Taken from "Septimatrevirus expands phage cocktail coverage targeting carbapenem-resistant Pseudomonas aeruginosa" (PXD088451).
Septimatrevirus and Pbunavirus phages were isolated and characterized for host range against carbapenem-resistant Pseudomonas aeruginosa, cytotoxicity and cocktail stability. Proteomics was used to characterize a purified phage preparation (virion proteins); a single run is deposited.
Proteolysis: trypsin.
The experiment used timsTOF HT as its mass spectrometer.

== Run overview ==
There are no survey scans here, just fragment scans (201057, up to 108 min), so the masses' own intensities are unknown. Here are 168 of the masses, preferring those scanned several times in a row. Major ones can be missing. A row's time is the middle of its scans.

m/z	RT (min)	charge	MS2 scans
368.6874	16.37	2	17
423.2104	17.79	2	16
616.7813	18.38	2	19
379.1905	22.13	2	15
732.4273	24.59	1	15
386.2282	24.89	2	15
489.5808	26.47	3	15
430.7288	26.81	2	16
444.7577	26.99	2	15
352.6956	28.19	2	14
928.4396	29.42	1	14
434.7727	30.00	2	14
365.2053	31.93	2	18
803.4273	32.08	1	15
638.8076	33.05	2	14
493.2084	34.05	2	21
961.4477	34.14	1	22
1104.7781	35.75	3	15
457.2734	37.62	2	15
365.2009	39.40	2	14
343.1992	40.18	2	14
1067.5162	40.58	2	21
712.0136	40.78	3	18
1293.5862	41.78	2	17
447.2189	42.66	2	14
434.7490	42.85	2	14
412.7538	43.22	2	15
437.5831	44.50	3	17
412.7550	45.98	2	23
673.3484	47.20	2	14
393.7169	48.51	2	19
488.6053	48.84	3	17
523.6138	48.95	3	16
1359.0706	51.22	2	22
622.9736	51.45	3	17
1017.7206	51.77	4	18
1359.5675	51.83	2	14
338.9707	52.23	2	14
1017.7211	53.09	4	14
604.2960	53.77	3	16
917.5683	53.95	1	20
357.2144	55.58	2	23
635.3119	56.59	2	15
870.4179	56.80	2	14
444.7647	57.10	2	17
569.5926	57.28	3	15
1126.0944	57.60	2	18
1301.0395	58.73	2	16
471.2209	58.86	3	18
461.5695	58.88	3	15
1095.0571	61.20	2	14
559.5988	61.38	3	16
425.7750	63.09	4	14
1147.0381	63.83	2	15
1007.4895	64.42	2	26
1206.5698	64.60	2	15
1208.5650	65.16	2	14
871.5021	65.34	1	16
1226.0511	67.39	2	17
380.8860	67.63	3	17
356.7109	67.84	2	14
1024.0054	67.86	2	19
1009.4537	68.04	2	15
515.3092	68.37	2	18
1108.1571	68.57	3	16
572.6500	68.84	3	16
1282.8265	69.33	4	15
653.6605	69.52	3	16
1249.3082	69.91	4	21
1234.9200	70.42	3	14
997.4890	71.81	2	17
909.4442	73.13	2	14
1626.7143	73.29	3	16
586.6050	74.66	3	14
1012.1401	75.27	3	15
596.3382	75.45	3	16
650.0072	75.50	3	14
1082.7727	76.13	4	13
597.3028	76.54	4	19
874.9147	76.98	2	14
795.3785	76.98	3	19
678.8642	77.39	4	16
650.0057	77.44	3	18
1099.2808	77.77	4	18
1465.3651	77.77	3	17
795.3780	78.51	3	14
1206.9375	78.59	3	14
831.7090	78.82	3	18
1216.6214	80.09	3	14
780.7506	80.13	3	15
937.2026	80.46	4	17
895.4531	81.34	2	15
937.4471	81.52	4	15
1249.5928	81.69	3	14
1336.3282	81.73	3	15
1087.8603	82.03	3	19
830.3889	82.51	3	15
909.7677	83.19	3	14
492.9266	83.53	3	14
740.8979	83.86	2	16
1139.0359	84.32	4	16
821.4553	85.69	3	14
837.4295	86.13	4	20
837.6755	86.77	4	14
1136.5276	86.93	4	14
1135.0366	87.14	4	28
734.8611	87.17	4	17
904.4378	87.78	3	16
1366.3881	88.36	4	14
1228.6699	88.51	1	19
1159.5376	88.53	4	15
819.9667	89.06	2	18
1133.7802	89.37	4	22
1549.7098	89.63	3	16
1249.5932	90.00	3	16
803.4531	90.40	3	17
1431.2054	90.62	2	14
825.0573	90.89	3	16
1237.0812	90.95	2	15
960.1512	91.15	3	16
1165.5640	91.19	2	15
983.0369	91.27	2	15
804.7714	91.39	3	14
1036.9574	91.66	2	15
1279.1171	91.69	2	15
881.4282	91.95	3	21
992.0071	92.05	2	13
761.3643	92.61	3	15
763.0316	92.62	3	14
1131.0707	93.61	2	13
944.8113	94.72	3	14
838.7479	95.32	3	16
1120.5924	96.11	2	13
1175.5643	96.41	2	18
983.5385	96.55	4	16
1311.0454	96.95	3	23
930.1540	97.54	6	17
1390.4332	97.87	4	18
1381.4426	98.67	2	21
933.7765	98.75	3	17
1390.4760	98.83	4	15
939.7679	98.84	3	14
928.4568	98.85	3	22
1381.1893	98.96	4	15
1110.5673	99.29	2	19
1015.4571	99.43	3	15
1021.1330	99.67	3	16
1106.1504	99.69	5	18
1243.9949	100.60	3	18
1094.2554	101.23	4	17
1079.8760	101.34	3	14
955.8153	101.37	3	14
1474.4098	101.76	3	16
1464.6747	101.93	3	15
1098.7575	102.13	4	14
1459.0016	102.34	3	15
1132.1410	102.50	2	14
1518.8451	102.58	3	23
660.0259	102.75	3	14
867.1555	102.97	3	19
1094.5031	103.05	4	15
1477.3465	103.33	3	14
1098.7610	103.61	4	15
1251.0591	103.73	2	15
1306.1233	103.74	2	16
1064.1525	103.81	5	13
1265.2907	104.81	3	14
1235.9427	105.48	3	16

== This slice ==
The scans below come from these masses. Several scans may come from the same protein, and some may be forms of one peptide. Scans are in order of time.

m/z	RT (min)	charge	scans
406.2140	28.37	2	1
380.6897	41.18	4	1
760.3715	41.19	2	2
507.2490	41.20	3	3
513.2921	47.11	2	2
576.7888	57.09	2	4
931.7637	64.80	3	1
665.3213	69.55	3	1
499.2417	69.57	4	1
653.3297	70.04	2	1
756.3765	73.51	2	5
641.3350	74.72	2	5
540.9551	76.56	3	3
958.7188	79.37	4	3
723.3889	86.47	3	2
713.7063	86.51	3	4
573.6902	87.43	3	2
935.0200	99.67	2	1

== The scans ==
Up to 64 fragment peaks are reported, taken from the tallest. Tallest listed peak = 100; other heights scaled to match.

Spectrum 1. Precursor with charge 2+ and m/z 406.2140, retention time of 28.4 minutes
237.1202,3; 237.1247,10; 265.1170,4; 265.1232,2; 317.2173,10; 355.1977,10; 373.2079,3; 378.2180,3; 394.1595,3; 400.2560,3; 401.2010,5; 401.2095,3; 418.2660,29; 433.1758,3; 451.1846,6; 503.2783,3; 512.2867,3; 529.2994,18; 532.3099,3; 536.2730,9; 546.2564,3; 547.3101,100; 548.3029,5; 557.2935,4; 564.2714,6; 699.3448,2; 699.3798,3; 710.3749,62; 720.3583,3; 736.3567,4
Best candidate: TYETGIK, probability 0.99
Assigned peaks: 237.1247 [a(2)], 265.1170 [b(2)], 317.2173 [y(3)], 394.1595 [b(3)], 400.2560 [y(4)-18], 401.2010 [int(ETGI)], 418.2660 [y(4)], 451.1846 [int(YETG)], 529.2994 [y(5)-18], 547.3101 [y(5)], 710.3749 [y(6)]

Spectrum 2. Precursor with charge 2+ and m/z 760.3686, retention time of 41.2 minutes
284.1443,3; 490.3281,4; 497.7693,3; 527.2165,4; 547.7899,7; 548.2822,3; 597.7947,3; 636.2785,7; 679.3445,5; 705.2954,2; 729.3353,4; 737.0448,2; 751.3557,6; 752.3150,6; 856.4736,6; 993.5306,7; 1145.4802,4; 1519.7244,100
Best candidate: YFDTHSSGHLISR, probability 0.90
Assigned peaks: 527.2165 [b(4)], 547.7899 [y(10)^2], 751.3557 [prec-18^2], 856.4736 [y(8)], 993.5306 [y(9)]

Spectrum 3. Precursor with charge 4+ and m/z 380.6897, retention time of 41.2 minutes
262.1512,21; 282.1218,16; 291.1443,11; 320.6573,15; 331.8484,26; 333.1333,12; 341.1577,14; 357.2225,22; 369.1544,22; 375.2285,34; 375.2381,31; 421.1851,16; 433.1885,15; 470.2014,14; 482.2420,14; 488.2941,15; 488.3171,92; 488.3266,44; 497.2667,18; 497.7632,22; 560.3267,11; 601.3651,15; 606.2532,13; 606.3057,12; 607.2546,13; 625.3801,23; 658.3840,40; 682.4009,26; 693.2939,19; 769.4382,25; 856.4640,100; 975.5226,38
Best candidate: YFDTHSSGHLISR, probability 0.99
Assigned peaks: 262.1512 [y(2)], 282.1218 [int(SGH)], 331.8484 [y(9)^3], 357.2225 [y(3)-18], 369.1544 [int(HSSG)], 375.2381 [y(3)], 488.3171 [y(4)], 497.2667 [y(9)^2], 625.3801 [y(5)], 682.4009 [y(6)], 769.4382 [y(7)], 856.4640 [y(8)], 975.5226 [y(9)-18]

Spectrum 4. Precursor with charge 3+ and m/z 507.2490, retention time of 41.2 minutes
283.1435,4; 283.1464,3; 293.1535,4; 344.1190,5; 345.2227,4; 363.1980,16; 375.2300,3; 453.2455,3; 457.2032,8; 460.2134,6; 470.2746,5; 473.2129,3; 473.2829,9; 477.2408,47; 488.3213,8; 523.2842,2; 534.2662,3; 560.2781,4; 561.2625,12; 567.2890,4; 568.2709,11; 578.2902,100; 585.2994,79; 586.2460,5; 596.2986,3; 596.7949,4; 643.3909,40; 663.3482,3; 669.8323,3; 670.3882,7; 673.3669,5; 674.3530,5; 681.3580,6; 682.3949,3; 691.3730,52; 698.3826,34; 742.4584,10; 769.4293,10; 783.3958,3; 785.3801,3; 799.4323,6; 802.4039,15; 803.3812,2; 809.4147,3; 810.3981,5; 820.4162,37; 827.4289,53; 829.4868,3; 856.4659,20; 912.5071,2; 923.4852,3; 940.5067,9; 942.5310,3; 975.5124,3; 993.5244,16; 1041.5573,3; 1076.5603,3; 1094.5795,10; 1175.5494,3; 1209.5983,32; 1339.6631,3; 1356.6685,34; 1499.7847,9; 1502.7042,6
Same neutral mass as scan 3, at another charge and at about the same time. Shared peaks include that scan's y(3), y(4), y(6), y(7) and y(8).
Best candidate: YFDTHSSGHLISR, probability 0.99
Assigned peaks: 283.1435 [a(2)], 375.2300 [y(3)], 488.3213 [y(4)], 596.2986 [y(11)-18^2], 596.7949 [y(11)-17^2], 669.8323 [y(12)-18^2], 682.3949 [y(6)], 769.4293 [y(7)], 856.4659 [y(8)], 975.5124 [y(9)-18], 993.5244 [y(9)], 1076.5603 [y(10)-18], 1094.5795 [y(10)], 1209.5983 [y(11)], 1356.6685 [y(12)]
Probably co-isolated: KLNNDIELTNSTR (3+, m/z 506.60): 363.1980 [y(3)], 470.2746 [b(4)], 477.2408 [y(4)], 578.2902 [y(5)], 585.2994 [b(5)], 691.3730 [y(6)], 698.3826 [b(6)], 820.4162 [y(7)], 827.4289 [b(7)], 940.5067 [b(8)], 1041.5573 [b(9)]

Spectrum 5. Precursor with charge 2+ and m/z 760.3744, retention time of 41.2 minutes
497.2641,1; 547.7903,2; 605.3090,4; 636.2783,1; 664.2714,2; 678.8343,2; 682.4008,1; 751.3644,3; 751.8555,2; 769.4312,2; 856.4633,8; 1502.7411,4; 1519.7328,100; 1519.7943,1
The same neutral mass as scan 3, at another charge and at about the same time. Shared peaks include that scan's y(6), y(7), y(8) and y(9)^2.
Best candidate: YFDTHSSGHLISR, probability 0.99
Assigned peaks: 497.2641 [y(9)^2], 547.7903 [y(10)^2], 605.3090 [y(11)^2], 636.2783 [a(5)], 664.2714 [b(5)], 678.8343 [y(12)^2], 682.4008 [y(6)], 751.3644 [prec-18^2], 751.8555 [prec-17^2], 769.4312 [y(7)], 856.4633 [y(8)], 1519.7328 [prec]

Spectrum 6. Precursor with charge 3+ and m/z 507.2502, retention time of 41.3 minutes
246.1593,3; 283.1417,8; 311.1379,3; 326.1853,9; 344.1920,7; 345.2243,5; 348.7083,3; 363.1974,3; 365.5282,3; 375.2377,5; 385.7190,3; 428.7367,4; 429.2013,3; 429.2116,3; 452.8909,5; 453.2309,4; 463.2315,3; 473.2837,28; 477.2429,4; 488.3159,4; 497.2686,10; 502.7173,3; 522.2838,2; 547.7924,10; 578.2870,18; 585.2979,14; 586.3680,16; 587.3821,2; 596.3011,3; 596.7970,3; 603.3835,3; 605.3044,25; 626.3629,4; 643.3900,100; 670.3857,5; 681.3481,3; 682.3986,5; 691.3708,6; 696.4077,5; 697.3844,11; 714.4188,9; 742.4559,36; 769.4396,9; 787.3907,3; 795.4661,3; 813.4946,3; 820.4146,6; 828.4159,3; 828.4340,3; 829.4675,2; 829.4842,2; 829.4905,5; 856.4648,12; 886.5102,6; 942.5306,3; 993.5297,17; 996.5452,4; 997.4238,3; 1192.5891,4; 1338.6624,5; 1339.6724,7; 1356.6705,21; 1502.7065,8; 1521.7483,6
Same neutral mass as scan 3, in a different charge state and at about the same time. Recurring here: that scan's y(3), y(4), y(6), y(7), y(8) and y(9)^2.
Best candidate: YFDTHSSGHLISR, probability 0.99
Assigned peaks: 283.1417 [a(2)], 311.1379 [b(2)], 365.5282 [y(10)^3], 375.2377 [y(3)], 428.7367 [y(8)^2], 488.3159 [y(4)], 497.2686 [y(9)^2], 547.7924 [y(10)^2], 596.3011 [y(11)-18^2], 596.7970 [y(11)-17^2], 605.3044 [y(11)^2], 682.3986 [y(6)], 769.4396 [y(7)], 856.4648 [y(8)], 993.5297 [y(9)], 1192.5891 [y(11)-17], 1338.6624 [y(12)-18], 1339.6724 [y(12)-18 iso1], 1356.6705 [y(12)]
Probably co-isolated: AGGSVGIQVAR (2+, m/z 507.79): 246.1593 [y(2)], 345.2243 [y(3)], 429.2116 [b(6)], 473.2837 [y(4)], 586.3680 [y(5)], 643.3900 [y(6)], 742.4559 [y(7)], 829.4905 [y(8)], 886.5102 [y(9)]

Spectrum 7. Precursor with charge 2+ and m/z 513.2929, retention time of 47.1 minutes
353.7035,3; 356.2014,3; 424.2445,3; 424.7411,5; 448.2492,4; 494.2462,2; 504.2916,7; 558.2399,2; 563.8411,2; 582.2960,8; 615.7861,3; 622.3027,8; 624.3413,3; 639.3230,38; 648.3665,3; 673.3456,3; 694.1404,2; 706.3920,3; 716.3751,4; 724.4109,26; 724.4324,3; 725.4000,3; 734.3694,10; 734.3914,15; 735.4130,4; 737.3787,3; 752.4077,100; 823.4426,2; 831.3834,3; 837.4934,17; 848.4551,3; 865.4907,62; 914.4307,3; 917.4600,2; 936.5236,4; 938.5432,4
Best candidate: QARPEGILAA, probability 0.99
Assigned peaks: 356.2014 [b(3)], 424.2445 [b(8)-18^2], 424.7411 [b(8)-17^2], 504.2916 [prec-18^2], 582.2960 [b(5)], 622.3027 [b(6)-17], 639.3230 [b(6)], 724.4109 [a(7)], 734.3914 [b(7)-18], 752.4077 [b(7)], 837.4934 [a(8)], 848.4551 [b(8)-17], 865.4907 [b(8)], 936.5236 [b(9)]

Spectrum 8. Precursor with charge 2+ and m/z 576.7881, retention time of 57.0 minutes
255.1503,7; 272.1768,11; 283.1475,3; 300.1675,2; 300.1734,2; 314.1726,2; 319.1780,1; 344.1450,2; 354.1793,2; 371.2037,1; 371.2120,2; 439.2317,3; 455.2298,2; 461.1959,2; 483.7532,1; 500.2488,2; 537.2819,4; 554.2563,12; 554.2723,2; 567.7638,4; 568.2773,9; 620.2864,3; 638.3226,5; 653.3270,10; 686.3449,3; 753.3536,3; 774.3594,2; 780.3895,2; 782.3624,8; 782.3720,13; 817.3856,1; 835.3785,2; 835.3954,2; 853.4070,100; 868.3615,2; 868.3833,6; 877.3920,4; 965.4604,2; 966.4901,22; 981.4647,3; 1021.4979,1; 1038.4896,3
Best candidate: WLAEVDYTR, probability 0.99
Assigned peaks: 272.1768 [a(2)], 300.1734 [b(2)], 314.1726 [int(LAE)], 344.1450 [int(EVD)], 371.2037 [b(3)], 439.2317 [y(3)], 483.7532 [y(8)^2], 500.2488 [b(4)], 554.2563 [y(4)], 568.2773 [prec-17^2], 653.3270 [y(5)], 782.3720 [y(6)], 835.3954 [y(7)-18], 853.4070 [y(7)], 877.3920 [b(7)], 966.4901 [y(8)]
Probably co-isolated: LGLDDTAFSGR (2+, m/z 576.29): 537.2819 [y(5)], 638.3226 [y(6)], 753.3536 [y(7)], 868.3833 [y(8)], 981.4647 [y(9)], 1038.4896 [y(10)]

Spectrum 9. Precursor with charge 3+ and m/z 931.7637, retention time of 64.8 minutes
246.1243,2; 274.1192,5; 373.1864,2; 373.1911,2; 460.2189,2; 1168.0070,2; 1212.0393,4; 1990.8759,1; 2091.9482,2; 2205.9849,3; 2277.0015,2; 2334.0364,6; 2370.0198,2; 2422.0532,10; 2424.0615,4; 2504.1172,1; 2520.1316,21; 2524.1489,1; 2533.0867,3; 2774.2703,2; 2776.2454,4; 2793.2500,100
Best candidate: NMITGAAQ(+0.98)MDGAILVC(+57.02)SAADGPM(+15.99)PQTR, probability 0.30 or NMITGAAQMDGAILVC(+57.02)SAADGPM(+15.99)PQTR at M+1, probability 0.05 or NMITGAAQMDGAILVC(+57.02)SAADGPM(+15.99)PQ(+0.98)TR, probability 0.05
Assigned peaks under the best match: 373.1864 [y(6)^2], 460.2189 [b(4)], 2205.9849 [y(21)], 2277.0015 [y(22)], 2334.0364 [y(23)], 2793.2500 [prec]

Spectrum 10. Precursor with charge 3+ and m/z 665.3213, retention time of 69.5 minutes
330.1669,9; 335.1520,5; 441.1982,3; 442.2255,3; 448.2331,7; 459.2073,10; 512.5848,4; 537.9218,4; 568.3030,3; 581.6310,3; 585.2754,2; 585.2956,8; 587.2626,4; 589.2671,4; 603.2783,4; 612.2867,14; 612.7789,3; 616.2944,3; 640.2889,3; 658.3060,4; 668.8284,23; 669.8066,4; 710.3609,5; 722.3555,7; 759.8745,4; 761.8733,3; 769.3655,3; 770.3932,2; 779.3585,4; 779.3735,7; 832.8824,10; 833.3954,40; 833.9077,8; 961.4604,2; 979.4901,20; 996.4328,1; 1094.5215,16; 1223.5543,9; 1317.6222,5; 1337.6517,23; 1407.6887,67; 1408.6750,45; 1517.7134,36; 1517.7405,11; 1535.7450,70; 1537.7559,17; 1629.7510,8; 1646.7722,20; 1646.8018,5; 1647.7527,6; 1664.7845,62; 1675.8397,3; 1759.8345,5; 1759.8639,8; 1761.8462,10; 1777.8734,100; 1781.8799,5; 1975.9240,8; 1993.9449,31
Best candidate: SELEQAIEDSLGHHIC(+57.02)R, probability 0.99
Assigned peaks: 330.1669 [b(3)], 335.1520 [y(2)], 441.1982 [b(4)-18], 448.2331 [y(3)], 459.2073 [b(4)], 585.2956 [y(4)], 587.2626 [b(5)], 603.2783 [y(10)-18^2], 612.2867 [y(10)^2], 640.2889 [b(6)-18], 658.3060 [b(6)], 668.8284 [y(11)^2], 722.3555 [y(5)], 779.3735 [y(6)], 979.4901 [y(8)], 1094.5215 [y(9)], 1223.5543 [y(10)], 1407.6887 [y(12)], 1517.7405 [y(13)-18], 1535.7450 [y(13)], 1646.7722 [y(14)-18], 1647.7527 [y(14)-17], 1664.7845 [y(14)], 1759.8639 [y(15)-18], 1777.8734 [y(15)], 1993.9449 [prec]

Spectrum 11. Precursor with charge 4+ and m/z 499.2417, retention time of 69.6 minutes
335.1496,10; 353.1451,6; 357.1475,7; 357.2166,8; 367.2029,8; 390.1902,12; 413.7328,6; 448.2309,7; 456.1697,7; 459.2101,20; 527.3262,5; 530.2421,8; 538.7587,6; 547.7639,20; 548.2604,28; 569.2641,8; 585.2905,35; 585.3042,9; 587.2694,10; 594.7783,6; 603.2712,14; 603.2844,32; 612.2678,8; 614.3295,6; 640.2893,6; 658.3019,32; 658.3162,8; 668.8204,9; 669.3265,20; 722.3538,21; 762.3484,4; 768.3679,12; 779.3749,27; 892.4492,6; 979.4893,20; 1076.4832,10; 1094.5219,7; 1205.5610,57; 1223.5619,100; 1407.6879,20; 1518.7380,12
The same neutral mass as scan 10, in a different charge state and at about the same time. Recurring here: that scan's y(4), y(5), y(6), y(8), y(9), y(10), y(11)^2 and y(12).
Best candidate: SELEQAIEDSLGHHIC(+57.02)R, probability 0.99
Assigned peaks: 335.1496 [y(2)], 390.1902 [y(6)^2], 448.2309 [y(3)], 459.2101 [b(4)], 538.7587 [y(9)-18^2], 547.7639 [y(9)^2], 569.2641 [b(5)-18], 585.2905 [y(4)], 587.2694 [b(5)], 603.2712 [y(10)-18^2], 640.2893 [b(6)-18], 658.3019 [b(6)], 668.8204 [y(11)^2], 722.3538 [y(5)], 762.3484 [y(6)-17], 768.3679 [y(13)^2], 779.3749 [y(6)], 892.4492 [y(7)], 979.4893 [y(8)], 1094.5219 [y(9)], 1205.5610 [y(10)-18], 1223.5619 [y(10)], 1407.6879 [y(12)], 1518.7380 [y(13)-17]

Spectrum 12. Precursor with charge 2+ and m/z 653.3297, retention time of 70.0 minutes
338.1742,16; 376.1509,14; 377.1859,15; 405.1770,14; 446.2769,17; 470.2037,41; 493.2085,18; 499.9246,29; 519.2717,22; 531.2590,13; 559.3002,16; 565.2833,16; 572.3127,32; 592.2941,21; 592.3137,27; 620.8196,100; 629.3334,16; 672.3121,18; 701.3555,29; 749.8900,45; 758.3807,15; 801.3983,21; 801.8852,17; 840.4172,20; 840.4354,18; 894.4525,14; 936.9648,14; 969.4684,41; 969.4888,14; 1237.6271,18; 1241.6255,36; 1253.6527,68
Best candidate: no peptide assigned

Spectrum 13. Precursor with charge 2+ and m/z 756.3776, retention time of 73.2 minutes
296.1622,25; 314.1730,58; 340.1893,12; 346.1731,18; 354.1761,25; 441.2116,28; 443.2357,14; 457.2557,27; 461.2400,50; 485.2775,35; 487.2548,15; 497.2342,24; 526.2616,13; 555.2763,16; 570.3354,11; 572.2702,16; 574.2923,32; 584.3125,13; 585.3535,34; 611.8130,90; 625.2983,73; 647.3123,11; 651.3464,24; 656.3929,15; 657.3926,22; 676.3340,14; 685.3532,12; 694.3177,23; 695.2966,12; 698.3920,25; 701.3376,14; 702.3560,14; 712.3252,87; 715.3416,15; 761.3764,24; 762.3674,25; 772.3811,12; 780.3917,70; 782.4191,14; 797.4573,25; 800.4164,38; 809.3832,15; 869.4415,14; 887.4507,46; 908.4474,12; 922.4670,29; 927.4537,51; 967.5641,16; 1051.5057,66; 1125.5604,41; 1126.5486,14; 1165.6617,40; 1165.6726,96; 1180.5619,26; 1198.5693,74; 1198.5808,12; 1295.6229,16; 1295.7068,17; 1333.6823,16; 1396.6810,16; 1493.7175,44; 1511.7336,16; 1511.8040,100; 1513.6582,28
Best candidate: AAEPQQSPIEFPTP, probability 0.99
Assigned peaks: 296.1622 [y(3)-18], 314.1730 [y(3)], 340.1893 [int(PIE)], 354.1761 [int(PQQ)], 441.2116 [int(PQQS)], 443.2357 [y(4)-18], 461.2400 [y(4)], 487.2548 [int(PIEF)], 497.2342 [b(5)], 572.2702 [y(5)-18], 584.3125 [int(PIEFP)], 625.2983 [b(6)], 651.3464 [int(PQQSPI)], 685.3532 [y(6)-18], 694.3177 [b(7)-18], 695.2966 [b(7)-17], 712.3252 [b(7)], 782.4191 [y(7)-18], 800.4164 [y(7)], 809.3832 [b(8)], 869.4415 [y(8)-18], 887.4507 [y(8)], 922.4670 [b(9)], 1051.5057 [b(10)], 1125.5604 [y(10)-18], 1126.5486 [y(10)-17], 1180.5619 [b(11)-18], 1198.5693 [b(11)], 1295.6229 [b(12)], 1396.6810 [b(13)], 1511.7336 [prec]

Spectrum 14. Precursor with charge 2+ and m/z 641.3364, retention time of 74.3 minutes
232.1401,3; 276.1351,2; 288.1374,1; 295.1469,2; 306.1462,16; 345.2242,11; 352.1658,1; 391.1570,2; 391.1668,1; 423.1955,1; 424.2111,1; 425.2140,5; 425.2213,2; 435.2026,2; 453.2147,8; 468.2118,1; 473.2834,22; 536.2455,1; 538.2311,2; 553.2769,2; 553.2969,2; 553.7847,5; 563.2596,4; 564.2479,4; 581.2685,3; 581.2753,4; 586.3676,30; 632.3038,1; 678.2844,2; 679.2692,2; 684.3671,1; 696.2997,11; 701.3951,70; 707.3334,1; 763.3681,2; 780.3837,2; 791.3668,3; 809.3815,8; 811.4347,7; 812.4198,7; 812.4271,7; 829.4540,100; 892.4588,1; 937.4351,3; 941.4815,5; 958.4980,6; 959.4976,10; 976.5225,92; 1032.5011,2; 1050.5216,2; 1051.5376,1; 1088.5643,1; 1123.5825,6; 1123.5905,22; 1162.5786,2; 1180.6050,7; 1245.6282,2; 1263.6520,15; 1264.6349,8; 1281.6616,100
Best candidate: TGFFQDIQLGR, probability 0.99
Assigned peaks: 232.1401 [y(2)], 276.1351 [int(FQ)], 288.1374 [b(3)-18], 295.1469 [int(FF)], 306.1462 [b(3)], 345.2242 [y(3)], 352.1658 [int(GFF)], 425.2213 [a(4)], 435.2026 [b(4)-18], 453.2147 [b(4)], 473.2834 [y(4)], 538.2311 [int(FFQD)], 553.2769 [a(5)], 553.2969 [y(9)-18^2], 553.7847 [y(9)-17^2], 563.2596 [b(5)-18], 564.2479 [b(5)-17], 581.2685 [b(5)], 586.3676 [y(5)], 678.2844 [b(6)-18], 679.2692 [b(6)-17], 684.3671 [y(6)-17], 696.2997 [b(6)], 701.3951 [y(6)], 791.3668 [b(7)-18], 809.3815 [b(7)], 811.4347 [y(7)-18], 812.4271 [y(7)-17], 829.4540 [y(7)], 937.4351 [b(8)], 959.4976 [y(8)-17], 976.5225 [y(8)], 1050.5216 [b(9)], 1123.5905 [y(9)], 1180.6050 [y(10)], 1281.6616 [prec]

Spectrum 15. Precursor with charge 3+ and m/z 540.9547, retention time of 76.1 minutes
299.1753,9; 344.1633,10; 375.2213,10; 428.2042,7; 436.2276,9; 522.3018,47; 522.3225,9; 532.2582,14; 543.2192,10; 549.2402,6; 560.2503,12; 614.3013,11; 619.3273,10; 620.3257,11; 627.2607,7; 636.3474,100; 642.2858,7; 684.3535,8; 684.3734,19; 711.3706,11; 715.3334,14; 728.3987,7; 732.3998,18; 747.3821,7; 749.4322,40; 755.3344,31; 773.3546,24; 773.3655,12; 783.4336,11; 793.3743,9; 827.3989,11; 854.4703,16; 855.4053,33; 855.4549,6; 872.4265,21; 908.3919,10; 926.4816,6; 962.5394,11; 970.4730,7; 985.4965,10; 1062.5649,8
Best candidate: YGPQNVGGVINFVTR, probability 0.90
Assigned peaks: 375.2213 [y(6)^2], 522.3018 [y(4)], 543.2192 [b(5)-17], 560.2503 [b(5)], 619.3273 [y(5)-17], 636.3474 [y(5)], 642.2858 [b(6)-17], 732.3998 [y(6)-17], 749.4322 [y(6)], 755.3344 [b(8)-18], 773.3546 [b(8)], 855.4053 [b(9)-17], 872.4265 [b(9)], 962.5394 [y(9)], 985.4965 [b(10)]

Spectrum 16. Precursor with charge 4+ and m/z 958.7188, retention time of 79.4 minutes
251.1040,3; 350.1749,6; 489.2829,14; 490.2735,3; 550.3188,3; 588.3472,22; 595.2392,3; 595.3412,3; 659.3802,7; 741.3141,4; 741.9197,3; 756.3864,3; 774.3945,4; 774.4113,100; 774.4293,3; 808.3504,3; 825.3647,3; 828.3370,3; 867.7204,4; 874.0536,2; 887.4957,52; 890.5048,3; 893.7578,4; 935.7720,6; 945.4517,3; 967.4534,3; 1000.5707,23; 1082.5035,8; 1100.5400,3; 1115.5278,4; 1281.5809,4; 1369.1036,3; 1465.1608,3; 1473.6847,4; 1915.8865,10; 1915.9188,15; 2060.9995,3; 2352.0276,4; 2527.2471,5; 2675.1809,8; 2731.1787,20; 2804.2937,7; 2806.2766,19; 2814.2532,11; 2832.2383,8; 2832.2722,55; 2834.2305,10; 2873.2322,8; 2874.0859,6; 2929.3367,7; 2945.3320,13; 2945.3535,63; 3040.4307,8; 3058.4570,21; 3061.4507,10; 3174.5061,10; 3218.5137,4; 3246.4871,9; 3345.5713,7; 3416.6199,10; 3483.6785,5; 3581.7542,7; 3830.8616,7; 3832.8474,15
Best candidate: unassigned

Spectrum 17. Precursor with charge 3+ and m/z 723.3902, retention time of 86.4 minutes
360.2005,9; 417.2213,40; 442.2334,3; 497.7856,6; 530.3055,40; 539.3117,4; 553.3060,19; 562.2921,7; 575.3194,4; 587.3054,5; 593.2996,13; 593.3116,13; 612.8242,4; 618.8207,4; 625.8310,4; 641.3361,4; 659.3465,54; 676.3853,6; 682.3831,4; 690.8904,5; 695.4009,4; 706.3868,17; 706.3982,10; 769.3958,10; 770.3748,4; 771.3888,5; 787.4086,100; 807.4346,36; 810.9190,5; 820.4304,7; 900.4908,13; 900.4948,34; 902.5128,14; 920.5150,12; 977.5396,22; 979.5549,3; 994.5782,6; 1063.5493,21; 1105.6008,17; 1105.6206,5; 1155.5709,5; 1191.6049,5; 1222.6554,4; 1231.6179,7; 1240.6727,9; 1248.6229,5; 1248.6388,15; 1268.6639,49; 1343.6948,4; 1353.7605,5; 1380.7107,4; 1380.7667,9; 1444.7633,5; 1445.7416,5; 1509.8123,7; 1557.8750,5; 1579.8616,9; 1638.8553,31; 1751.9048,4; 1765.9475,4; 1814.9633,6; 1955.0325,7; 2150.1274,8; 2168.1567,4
Best candidate: LHQDVLTLGQYLQELGGQR, probability 0.99
Assigned peaks: 360.2005 [y(3)], 417.2213 [y(4)], 442.2334 [y(8)-17^2], 530.3055 [y(5)], 553.3060 [b(10)^2], 587.3054 [y(10)-18^2], 593.2996 [b(5)], 625.8310 [b(11)-18^2], 641.3361 [y(6)-18], 659.3465 [y(6)], 682.3831 [b(12)-18^2], 706.3868 [b(6)], 769.3958 [y(7)-18], 770.3748 [y(7)-17], 787.4086 [y(7)], 807.4346 [b(7)], 810.9190 [b(14)-18^2], 900.4908 [y(8)], 902.5128 [b(8)-18], 920.5150 [b(8)], 977.5396 [b(9)], 1063.5493 [y(9)], 1105.6008 [b(10)], 1191.6049 [y(10)], 1231.6179 [y(11)-17], 1240.6727 [a(11)], 1248.6388 [y(11)], 1268.6639 [b(11)], 1343.6948 [y(12)-18], 1444.7633 [y(13)-18], 1445.7416 [y(13)-17], 1509.8123 [b(13)], 1638.8553 [b(14)], 1751.9048 [b(15)], 2168.1567 [prec]

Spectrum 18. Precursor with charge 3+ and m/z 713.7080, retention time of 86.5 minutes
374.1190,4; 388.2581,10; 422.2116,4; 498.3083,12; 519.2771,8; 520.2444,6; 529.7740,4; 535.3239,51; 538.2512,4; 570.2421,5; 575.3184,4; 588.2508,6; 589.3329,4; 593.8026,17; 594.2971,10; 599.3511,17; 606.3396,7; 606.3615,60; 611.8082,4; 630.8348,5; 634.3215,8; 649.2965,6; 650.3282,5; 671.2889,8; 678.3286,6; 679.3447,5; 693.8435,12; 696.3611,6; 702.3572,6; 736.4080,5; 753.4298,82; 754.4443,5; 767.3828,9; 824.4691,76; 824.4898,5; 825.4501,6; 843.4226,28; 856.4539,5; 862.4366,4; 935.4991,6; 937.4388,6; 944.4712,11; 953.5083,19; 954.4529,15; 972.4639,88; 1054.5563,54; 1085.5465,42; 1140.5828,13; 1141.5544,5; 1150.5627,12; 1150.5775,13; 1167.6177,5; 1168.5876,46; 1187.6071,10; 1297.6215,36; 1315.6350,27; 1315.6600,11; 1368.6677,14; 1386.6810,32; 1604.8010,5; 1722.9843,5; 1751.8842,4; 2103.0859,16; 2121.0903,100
Best candidate: KQQLTDEELTEAFAFLQK, probability 0.99
Assigned peaks: 374.1190 [int(DEE)], 388.2581 [y(3)], 422.2116 [b(7)^2], 498.3083 [b(4)], 535.3239 [y(4)], 575.3184 [y(10)-18^2], 589.3329 [y(5)-17], 593.8026 [b(10)^2], 599.3511 [b(5)], 606.3615 [y(5)], 693.8435 [b(12)^2], 696.3611 [b(6)-18], 736.4080 [y(6)-17], 753.4298 [y(6)], 767.3828 [b(13)^2], 824.4691 [y(7)], 843.4226 [b(7)], 935.4991 [y(8)-18], 944.4712 [a(8)], 953.5083 [y(8)], 954.4529 [b(8)-18], 972.4639 [b(8)], 1054.5563 [y(9)], 1085.5465 [b(9)], 1168.5876 [b(10)-18], 1297.6215 [b(11)-18], 1315.6350 [b(11)], 1368.6677 [b(12)-18], 1386.6810 [b(12)], 1604.8010 [b(14)]

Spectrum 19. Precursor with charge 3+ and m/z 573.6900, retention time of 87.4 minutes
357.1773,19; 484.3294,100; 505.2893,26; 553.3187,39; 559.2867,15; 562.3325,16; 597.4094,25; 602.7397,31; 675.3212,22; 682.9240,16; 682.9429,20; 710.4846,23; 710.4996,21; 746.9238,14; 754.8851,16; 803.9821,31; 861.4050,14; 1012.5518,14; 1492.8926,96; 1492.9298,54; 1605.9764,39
Best candidate: LLETRPDALLILVPR, probability 0.90
Assigned peaks: 484.3294 [y(4)], 505.2893 [b(9)^2], 553.3187 [b(10)-17^2], 597.4094 [y(5)], 710.4996 [y(6)], 1492.8926 [y(13)], 1605.9764 [y(14)]

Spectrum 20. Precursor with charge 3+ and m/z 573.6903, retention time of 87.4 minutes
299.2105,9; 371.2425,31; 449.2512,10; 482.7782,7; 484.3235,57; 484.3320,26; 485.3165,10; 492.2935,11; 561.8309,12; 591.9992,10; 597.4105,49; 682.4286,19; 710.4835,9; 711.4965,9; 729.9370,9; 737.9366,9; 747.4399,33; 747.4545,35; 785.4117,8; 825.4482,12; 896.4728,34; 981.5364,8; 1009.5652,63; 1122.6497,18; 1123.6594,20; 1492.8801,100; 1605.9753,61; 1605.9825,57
The same precursor as scan 19 and at about the same time. The peaks in common include scan 19's y(4), y(5), y(6), y(13) and y(14).
Best candidate: LLETRPDALLILVPR, probability 0.99
Assigned peaks: 299.2105 [y(5)^2], 371.2425 [y(3)], 484.3235 [y(4)], 561.8309 [b(10)^2], 597.4105 [y(5)], 682.4286 [y(12)^2], 710.4835 [y(6)], 737.9366 [y(13)-18^2], 825.4482 [b(7)], 896.4728 [b(8)], 1009.5652 [b(9)], 1122.6497 [b(10)], 1123.6594 [b(10) iso1], 1492.8801 [y(13)], 1605.9753 [y(14)]

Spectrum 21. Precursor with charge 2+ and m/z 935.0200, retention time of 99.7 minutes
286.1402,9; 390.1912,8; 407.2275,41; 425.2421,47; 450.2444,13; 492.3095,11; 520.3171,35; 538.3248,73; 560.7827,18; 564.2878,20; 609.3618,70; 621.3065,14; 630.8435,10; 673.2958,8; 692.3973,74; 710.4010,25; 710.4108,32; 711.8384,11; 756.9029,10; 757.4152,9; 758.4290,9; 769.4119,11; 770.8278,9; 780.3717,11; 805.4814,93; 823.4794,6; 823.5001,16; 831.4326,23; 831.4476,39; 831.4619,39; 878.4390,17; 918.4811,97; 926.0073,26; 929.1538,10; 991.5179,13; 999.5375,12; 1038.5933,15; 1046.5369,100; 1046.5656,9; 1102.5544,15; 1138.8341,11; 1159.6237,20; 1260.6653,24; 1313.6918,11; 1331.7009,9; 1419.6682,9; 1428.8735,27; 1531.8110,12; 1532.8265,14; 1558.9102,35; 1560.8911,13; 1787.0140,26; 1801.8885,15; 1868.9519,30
Best candidate: (-17.03)-QIISLATIQSPLGNQFR, probability 0.99
Assigned peaks: 407.2275 [b(4)-18], 425.2421 [b(4)], 450.2444 [y(3)], 520.3171 [b(5)-18], 538.3248 [b(5)], 564.2878 [y(4)], 609.3618 [b(6)], 621.3065 [y(5)], 630.8435 [y(11)^2], 692.3973 [b(7)-18], 710.4108 [b(7)], 757.4152 [y(14)-18^2], 805.4814 [b(8)-18], 823.5001 [b(8)], 831.4476 [y(7)], 918.4811 [y(8)], 926.0073 [prec-18^2], 1038.5933 [b(10)], 1046.5369 [y(9)], 1159.6237 [y(10)], 1260.6653 [y(11)], 1313.6918 [y(12)-18], 1331.7009 [y(12)], 1531.8110 [y(14)], 1532.8265 [y(14) iso1]

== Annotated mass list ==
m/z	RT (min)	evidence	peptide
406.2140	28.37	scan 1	TYETGIK
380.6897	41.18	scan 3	YFDTHSSGHLISR
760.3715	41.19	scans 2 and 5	YFDTHSSGHLISR
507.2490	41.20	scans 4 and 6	YFDTHSSGHLISR
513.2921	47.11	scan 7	QARPEGILAA
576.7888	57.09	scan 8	WLAEVDYTR
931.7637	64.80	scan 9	NMITGAAQ(+0.98)MDGAILVC(+57.02)SAADGPM(+15.99)PQTR (only a guess)
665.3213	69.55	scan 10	SELEQAIEDSLGHHIC(+57.02)R
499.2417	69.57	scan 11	SELEQAIEDSLGHHIC(+57.02)R
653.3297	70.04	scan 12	unknown
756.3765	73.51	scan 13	AAEPQQSPIEFPTP
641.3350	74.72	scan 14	TGFFQDIQLGR
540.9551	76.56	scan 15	YGPQNVGGVINFVTR
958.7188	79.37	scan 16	unknown
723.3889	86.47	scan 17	LHQDVLTLGQYLQELGGQR
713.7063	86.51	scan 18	KQQLTDEELTEAFAFLQK
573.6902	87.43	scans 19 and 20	LLETRPDALLILVPR
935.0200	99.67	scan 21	(-17.03)-QIISLATIQSPLGNQFR